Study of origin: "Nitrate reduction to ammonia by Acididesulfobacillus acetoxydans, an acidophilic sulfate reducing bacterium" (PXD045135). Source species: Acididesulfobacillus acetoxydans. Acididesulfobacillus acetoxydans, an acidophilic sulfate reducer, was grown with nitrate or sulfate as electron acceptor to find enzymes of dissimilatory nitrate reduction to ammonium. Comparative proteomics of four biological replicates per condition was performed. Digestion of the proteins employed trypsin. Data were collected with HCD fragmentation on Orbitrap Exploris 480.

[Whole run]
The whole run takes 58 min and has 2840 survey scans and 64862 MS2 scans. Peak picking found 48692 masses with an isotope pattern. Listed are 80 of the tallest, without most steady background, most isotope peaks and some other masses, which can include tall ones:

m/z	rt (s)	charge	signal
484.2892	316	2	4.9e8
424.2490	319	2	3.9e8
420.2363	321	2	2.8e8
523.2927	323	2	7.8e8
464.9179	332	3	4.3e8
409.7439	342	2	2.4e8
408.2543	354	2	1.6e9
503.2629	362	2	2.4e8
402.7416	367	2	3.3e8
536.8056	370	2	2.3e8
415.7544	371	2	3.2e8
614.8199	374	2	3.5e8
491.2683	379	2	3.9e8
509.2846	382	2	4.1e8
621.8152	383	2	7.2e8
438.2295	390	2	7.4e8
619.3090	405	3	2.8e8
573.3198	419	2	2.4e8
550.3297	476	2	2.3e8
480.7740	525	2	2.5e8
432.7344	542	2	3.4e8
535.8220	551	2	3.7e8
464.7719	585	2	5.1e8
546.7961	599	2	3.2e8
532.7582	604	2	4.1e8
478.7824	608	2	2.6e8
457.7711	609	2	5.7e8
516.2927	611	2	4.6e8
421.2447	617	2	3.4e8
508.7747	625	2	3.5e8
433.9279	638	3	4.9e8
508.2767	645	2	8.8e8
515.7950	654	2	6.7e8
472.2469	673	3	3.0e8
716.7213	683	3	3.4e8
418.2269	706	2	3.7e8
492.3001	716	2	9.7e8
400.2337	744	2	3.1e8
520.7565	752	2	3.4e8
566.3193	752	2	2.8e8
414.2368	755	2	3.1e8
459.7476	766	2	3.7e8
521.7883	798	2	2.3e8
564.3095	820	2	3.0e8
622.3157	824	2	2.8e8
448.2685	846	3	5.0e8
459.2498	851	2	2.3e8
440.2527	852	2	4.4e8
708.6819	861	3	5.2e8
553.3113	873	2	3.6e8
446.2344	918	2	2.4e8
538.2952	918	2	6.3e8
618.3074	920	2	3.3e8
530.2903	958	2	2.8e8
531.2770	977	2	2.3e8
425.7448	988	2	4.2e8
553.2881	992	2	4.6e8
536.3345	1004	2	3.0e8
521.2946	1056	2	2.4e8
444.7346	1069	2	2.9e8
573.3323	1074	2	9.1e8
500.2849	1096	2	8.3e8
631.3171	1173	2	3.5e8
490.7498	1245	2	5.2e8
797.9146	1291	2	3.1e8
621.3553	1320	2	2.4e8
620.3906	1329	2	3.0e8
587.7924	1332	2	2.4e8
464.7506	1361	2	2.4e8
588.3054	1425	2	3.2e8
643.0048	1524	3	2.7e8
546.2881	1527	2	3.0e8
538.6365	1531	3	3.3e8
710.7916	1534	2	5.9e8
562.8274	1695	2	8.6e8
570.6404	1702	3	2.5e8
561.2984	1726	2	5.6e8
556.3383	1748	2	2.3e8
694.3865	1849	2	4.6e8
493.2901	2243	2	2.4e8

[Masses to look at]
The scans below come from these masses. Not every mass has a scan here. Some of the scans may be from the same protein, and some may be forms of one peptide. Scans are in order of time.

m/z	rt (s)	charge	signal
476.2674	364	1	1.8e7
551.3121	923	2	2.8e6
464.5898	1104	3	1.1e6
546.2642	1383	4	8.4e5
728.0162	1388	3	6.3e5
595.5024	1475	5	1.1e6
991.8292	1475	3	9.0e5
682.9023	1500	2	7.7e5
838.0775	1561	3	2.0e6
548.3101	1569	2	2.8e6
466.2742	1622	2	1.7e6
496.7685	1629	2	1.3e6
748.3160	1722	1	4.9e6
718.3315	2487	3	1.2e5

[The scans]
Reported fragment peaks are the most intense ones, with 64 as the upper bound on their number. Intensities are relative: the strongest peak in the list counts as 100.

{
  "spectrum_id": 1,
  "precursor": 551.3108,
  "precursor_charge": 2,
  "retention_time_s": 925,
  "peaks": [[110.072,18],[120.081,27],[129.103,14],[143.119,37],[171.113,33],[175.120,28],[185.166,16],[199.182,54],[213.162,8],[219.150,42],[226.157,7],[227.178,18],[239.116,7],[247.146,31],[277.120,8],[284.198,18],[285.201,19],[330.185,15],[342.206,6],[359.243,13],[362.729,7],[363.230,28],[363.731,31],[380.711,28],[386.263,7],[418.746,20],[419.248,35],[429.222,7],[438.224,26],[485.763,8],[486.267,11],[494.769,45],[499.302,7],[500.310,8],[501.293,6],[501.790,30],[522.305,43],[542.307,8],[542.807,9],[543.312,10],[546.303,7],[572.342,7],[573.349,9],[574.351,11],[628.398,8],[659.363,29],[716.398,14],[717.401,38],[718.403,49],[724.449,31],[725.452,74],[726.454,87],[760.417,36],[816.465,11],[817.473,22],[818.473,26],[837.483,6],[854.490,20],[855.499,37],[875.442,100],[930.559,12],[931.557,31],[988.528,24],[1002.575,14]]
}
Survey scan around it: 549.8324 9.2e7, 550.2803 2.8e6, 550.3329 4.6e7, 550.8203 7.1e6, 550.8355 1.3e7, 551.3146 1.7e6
ID: ILDTHYAIR [99%]
Assignments: imm. H = 110.072 | y1 = 175.120 | a2 = 199.182 | b2 = 227.178 | y5^2+ = 330.185 | b3 = 342.206 | y3 = 359.243 | y6^2+ = 380.711 | y7-H2O^2+ = 429.222 | y7^2+ = 438.224 | y8-H2O^2+ = 485.763 | y8^2+ = 494.769 | y4 = 522.305 | p-H2O^2+ = 542.307 | p-NH3^2+ = 542.807 | p-NH3^2+ 13C = 543.312 | y5 = 659.363 | y6 = 760.417 | y7 = 875.442 | y8 = 988.528

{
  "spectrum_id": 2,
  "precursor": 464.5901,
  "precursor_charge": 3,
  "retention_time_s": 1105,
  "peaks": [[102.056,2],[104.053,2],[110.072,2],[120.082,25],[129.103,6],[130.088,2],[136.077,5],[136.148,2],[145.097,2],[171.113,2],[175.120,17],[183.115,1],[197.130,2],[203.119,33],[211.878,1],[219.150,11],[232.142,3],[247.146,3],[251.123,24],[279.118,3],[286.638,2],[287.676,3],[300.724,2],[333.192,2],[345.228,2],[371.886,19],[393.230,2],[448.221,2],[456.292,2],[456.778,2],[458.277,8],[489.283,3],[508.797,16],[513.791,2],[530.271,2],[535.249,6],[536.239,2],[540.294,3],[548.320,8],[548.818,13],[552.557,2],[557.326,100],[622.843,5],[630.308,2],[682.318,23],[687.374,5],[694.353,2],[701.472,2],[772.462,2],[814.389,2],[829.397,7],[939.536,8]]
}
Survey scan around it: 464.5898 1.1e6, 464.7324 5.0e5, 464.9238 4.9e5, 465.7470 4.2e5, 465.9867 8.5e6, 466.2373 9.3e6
ID: FMPTLLDRKDR [99%]
Assignments: imm. M = 104.053 | imm. F = 120.082 | y1 = 175.120 | a2 = 251.123 | b2 = 279.118 | y4^2+ = 287.676 | y9^3+ = 371.886 | y7^2+ = 458.277 | y8^2+ = 508.797 | y9-H2O^2+ = 548.320 | y9-NH3^2+ = 548.818 | y9^2+ = 557.326 | y10^2+ = 622.843
Probable co-eluting peptide: VFFSDTGR/2 at m/z 464.73, with y2 = 232.142 | b2 = 247.146 | y3 = 333.192 | y4 = 448.221 | y5 = 535.249 | y6 = 682.318

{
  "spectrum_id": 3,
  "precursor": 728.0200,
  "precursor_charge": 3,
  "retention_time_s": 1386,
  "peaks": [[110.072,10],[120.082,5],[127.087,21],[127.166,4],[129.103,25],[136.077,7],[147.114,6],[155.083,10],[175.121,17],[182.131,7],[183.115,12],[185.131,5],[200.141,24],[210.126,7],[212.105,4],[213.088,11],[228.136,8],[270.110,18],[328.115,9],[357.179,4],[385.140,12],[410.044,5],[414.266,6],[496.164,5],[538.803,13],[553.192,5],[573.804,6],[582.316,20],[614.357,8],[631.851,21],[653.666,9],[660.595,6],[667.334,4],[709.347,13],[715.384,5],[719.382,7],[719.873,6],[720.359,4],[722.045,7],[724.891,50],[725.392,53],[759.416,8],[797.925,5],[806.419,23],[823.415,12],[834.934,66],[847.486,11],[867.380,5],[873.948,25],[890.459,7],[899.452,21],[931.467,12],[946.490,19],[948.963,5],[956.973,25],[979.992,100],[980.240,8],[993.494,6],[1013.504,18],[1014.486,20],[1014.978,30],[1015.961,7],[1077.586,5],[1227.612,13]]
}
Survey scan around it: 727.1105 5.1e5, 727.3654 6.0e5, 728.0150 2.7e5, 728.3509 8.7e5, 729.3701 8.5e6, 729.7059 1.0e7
ID: GPDDEGYWVSPHVAFGHRR [99%]
Assignments: imm. H = 110.072 | imm. F = 120.082 | a2 = 127.087 | imm. Y = 136.077 | b2 = 155.083 | y1 = 175.121 | int. PD = 213.088 | b3 = 270.110 | int. PDD = 328.115 | b4 = 385.140 | b5-H2O = 496.164 | y9^2+ = 538.803 | b6-H2O = 553.192 | y10-NH3^2+ = 573.804 | y10^2+ = 582.316 | y11^2+ = 631.851 | y12^2+ = 724.891 | y12^2+ 13C = 725.392 | y13^2+ = 806.419 | y14^2+ = 834.934 | y15-H2O^2+ = 890.459 | y15^2+ = 899.452 | y16^2+ = 956.973 | y17^2+ = 1014.486

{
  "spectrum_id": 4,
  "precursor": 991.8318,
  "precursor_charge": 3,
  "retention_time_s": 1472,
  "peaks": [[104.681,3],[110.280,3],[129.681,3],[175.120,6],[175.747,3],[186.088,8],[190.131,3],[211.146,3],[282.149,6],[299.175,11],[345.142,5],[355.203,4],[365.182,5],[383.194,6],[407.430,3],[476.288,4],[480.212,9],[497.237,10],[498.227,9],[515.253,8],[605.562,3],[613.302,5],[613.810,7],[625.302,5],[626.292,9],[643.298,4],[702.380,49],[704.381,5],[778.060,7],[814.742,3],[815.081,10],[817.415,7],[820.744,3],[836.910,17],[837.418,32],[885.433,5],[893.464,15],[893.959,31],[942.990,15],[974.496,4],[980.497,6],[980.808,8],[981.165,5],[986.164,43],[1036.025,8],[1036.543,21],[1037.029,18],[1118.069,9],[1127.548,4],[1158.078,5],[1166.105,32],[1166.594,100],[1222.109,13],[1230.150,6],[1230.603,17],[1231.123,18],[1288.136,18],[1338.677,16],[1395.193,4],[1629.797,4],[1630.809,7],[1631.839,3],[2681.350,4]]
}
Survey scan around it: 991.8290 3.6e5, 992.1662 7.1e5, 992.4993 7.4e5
ID: QGLTDQPYWVLPNHVHRDDPETTVR [99%]
Assignments: y1 = 175.120 | b2 = 186.088 | b3-NH3 = 282.149 | b3 = 299.175 | int. TDQ = 345.142 | b4-NH3 = 383.194 | y4 = 476.288 | b5-H2O = 497.237 | b5-NH3 = 498.227 | b5 = 515.253 | y10^2+ = 613.302 | y10^2+ 13C = 613.810 | b6-H2O = 625.302 | b6-NH3 = 626.292 | b6 = 643.298 | y6 = 702.380 | y7 = 817.415 | y14^2+ = 836.910 | y14^2+ 13C = 837.418 | b8-H2O = 885.433 | y15^2+ = 893.464 | y15^2+ 13C = 893.959 | y16^2+ = 942.990 | p-NH3^3+ = 986.164 | y17^2+ = 1036.025 | b19-H2O^2+ = 1127.548 | y19^2+ = 1166.105 | b14-H2O = 1631.839

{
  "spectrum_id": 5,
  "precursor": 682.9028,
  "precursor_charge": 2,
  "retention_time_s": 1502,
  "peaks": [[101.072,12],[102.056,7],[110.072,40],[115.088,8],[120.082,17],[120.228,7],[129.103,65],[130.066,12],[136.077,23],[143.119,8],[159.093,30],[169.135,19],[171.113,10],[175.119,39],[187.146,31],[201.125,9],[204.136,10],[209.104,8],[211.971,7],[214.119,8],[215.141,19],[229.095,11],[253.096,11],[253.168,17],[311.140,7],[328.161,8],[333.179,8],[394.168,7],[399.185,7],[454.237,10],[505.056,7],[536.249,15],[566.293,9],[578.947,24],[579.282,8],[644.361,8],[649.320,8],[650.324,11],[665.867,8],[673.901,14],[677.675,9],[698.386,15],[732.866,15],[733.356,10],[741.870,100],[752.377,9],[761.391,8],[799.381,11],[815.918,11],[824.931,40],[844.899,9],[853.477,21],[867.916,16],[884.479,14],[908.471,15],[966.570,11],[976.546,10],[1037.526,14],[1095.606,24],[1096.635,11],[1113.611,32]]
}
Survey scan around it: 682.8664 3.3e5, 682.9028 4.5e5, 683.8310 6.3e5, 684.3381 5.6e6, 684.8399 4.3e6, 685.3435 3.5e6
ID: LREISYLTLTR [99%]
Assignments: imm. E = 102.056 | imm. Y = 136.077 | y1 = 175.119 | b2-NH3 = 253.168 | p-H2O^2+ = 673.901 | y7 = 853.477 | y8 = 966.570 | b8 = 976.546 | y9 = 1095.606

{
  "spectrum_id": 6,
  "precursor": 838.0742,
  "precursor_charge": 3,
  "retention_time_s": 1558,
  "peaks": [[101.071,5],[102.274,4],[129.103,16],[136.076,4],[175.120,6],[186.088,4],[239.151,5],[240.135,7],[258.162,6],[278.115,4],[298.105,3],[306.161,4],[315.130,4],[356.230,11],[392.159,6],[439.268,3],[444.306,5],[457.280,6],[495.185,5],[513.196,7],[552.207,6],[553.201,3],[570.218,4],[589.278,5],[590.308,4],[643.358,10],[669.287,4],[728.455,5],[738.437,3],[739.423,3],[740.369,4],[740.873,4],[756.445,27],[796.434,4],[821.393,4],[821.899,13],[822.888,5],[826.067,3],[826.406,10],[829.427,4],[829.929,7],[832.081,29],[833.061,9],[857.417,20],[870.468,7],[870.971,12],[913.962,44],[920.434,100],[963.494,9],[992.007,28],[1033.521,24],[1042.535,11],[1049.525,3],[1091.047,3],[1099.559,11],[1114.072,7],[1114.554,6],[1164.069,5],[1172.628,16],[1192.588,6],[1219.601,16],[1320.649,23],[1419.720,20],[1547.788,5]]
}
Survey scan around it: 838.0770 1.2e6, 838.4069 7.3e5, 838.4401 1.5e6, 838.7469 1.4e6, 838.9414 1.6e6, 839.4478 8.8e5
ID: QGENTGVLAYNGELYNTEDLRR [99%]
Assignments: a1 = 101.071 | imm. Y = 136.076 | y1 = 175.120 | b2 = 186.088 | b3-NH3 = 298.105 | b3 = 315.130 | y3 = 444.306 | b5-NH3 = 513.196 | b6-NH3 = 570.218 | y9^2+ = 590.308 | b7-NH3 = 669.287 | y12^2+ = 740.369 | y12^2+ 13C = 740.873 | y13^2+ = 821.899 | p-H2O^3+ = 832.081 | y14^2+ = 857.417 | y15^2+ = 913.962 | y16^2+ = 963.494 | y17^2+ = 992.007 | y18-H2O^2+ = 1033.521 | y18^2+ = 1042.535 | y19-NH3^2+ = 1091.047 | y19^2+ = 1099.559 | y20^2+ = 1164.069 | y21^2+ = 1192.588
Probable co-eluting peptide: KQVTWIPAYGPEMR/2 at m/z 838.44, with y2 = 306.161 | b3 = 356.230 | b4 = 457.280 | y5 = 589.278 | b5 = 643.358 | b6 = 756.445 | y8 = 920.434 | y10 = 1219.601 | y11 = 1320.649 | y12 = 1419.720

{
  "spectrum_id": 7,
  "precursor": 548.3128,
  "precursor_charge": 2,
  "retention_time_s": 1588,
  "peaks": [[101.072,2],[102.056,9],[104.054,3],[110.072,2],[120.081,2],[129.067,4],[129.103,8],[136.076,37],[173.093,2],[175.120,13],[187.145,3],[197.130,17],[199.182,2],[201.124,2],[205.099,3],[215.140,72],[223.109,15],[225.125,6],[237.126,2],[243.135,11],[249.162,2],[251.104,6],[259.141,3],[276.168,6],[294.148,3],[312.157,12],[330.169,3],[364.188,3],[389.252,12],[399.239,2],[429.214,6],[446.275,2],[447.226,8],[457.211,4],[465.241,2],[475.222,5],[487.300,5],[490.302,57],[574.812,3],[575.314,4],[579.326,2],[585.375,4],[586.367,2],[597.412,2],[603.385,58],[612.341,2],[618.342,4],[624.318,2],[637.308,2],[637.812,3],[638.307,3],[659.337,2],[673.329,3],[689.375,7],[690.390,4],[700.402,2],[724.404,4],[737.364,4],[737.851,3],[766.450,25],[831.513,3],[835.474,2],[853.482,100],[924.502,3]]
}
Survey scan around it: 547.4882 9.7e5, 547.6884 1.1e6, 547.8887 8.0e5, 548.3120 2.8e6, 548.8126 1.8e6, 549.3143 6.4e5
ID: EISYLTLTR [99%]
Assignments: a1 = 102.056 | imm. Y = 136.076 | y1 = 175.120 | int. IS = 201.124 | a2 = 215.140 | int. SY-CO = 223.109 | b2-H2O = 225.125 | b2 = 243.135 | int. SY = 251.104 | y2-NH3 = 259.141 | y2 = 276.168 | b3-H2O = 312.157 | b3 = 330.169 | int. ISY = 364.188 | y3 = 389.252 | b4-H2O = 475.222 | y4 = 490.302 | y5-H2O = 585.375 | y5 = 603.385 | y6 = 766.450 | y7-H2O = 835.474 | y7 = 853.482
Probable co-eluting peptide: RIEPLDTEAMAQIR/3 at m/z 548.29, with b3 = 399.239 | y4 = 487.300 | y5 = 618.342 | y6 = 689.375 | b6 = 724.404

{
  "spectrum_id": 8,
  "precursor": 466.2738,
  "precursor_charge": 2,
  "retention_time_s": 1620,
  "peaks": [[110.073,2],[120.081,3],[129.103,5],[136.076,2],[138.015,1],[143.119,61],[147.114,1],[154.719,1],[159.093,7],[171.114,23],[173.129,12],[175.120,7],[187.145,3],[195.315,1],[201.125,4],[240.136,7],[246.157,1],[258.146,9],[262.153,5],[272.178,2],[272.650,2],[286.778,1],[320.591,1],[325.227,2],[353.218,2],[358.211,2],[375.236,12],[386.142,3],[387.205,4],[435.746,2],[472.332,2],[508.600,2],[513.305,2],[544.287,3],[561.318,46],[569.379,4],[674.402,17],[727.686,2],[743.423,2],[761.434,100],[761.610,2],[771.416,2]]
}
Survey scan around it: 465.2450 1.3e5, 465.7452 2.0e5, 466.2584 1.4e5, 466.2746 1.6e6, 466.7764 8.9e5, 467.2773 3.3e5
ID: AVSLWLSR [99%]
Assignments: a2 = 143.119 | imm. W = 159.093 | b2 = 171.114 | int. SL-CO = 173.129 | y1 = 175.120 | int. SL = 201.125 | b3-H2O = 240.136 | b3 = 258.146 | y2 = 262.153 | y4-NH3^2+ = 272.650 | b4-H2O = 353.218 | y3-NH3 = 358.211 | y3 = 375.236 | int. SLW = 387.205 | y4-NH3 = 544.287 | y4 = 561.318 | y5 = 674.402 | y6-H2O = 743.423 | y6 = 761.434

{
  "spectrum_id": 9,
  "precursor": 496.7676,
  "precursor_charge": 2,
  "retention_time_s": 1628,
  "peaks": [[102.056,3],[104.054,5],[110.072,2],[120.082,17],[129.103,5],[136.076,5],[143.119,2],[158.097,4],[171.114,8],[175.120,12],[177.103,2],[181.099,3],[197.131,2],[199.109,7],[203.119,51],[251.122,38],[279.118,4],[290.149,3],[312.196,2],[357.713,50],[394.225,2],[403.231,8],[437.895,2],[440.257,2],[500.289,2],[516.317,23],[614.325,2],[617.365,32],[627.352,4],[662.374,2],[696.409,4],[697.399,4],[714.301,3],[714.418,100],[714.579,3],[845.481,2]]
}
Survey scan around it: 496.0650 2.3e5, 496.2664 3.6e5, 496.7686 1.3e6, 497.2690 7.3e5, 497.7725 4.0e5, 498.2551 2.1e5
Relative to scan 2, this peptide measures about 399.23 Da lighter. Shared peaks include that scan's b2 and y1. Moved by the same mass, divided by the ion's charge: that scan's y9^2+ to 357.713 (y6^2+ here).
ID: FMPTLLDR [99%]
Assignments: imm. M = 104.054 | imm. F = 120.082 | int. PT-CO = 171.114 | y1 = 175.120 | int. PT-H2O = 181.099 | int. PT = 199.109 | a2 = 251.122 | b2 = 279.118 | y2 = 290.149 | int. PTL = 312.196 | y6^2+ = 357.713 | y3 = 403.231 | y4 = 516.317 | y5 = 617.365 | y6-H2O = 696.409 | y6-NH3 = 697.399 | y6 = 714.418

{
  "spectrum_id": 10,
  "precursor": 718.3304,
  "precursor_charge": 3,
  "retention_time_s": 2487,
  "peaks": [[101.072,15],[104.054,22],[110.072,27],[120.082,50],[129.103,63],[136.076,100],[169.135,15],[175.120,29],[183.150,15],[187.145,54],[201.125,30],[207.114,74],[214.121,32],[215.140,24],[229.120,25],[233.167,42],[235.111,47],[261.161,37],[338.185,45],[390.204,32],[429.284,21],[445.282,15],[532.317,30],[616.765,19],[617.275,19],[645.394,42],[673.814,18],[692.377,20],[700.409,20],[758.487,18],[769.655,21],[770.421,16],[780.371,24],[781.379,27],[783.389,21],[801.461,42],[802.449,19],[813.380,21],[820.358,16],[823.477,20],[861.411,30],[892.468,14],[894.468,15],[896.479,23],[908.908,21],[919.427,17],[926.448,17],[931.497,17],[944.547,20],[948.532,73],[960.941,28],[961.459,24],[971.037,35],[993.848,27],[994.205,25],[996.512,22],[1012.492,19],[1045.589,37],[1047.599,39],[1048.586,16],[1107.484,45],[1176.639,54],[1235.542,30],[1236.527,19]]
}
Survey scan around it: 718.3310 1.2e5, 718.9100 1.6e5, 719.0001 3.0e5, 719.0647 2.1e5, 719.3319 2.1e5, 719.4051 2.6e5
ID: no reliable match
A peptide near this m/z would explain some peaks: FIEVFTANQVLR/2 at m/z 718.90, with y1 = 175.120 | b2 = 261.161 | b3 = 390.204 | y6 = 700.409 | y7 = 801.461 | y8 = 948.532 | y9 = 1047.599 | y10 = 1176.639

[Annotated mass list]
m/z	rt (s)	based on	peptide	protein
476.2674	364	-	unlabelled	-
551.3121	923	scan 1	ILDTHYAIR	Hdr-like menaquinol oxidoreductase iron-sulfur subunit 1 (A0A8S0XAK9)
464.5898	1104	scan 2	FMPTLLDRKDR	asparagine synthase (glutamine-hydrolyzing) (A0A8S0WZ31)
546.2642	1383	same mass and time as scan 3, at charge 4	GPDDEGYWVSPHVAFGHRR	asparagine synthase (glutamine-hydrolyzing) (A0A8S0WZ31)
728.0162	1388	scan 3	GPDDEGYWVSPHVAFGHRR	asparagine synthase (glutamine-hydrolyzing) (A0A8S0WZ31)
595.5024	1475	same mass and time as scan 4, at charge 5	QGLTDQPYWVLPNHVHRDDPETTVR	asparagine synthase (glutamine-hydrolyzing) (A0A8S0WZ31)
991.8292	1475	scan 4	QGLTDQPYWVLPNHVHRDDPETTVR	asparagine synthase (glutamine-hydrolyzing) (A0A8S0WZ31)
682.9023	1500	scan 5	LREISYLTLTR	asparagine synthase (glutamine-hydrolyzing) (A0A8S0WZ31)
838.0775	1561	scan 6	QGENTGVLAYNGELYNTEDLRR	asparagine synthase (glutamine-hydrolyzing) (A0A8S0WZ31)
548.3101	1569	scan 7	EISYLTLTR	asparagine synthase (glutamine-hydrolyzing) (A0A8S0WZ31)
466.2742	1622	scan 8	AVSLWLSR	asparagine synthase (glutamine-hydrolyzing) (A0A8S0WZ31)
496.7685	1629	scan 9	FMPTLLDR	asparagine synthase (glutamine-hydrolyzing) (A0A8S0WZ31)
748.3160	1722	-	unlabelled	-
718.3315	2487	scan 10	unlabelled	-

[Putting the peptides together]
- Scans 2, 3, 4, 5, 6, 7, 8 and 9: 8 peptides of asparagine synthase (glutamine-hydrolyzing) (DEACI_2460, A0A8S0WZ31). These scans cover residues 32-50, 67-88, 216-240, 462-483 and 554-561 of its 624 residues.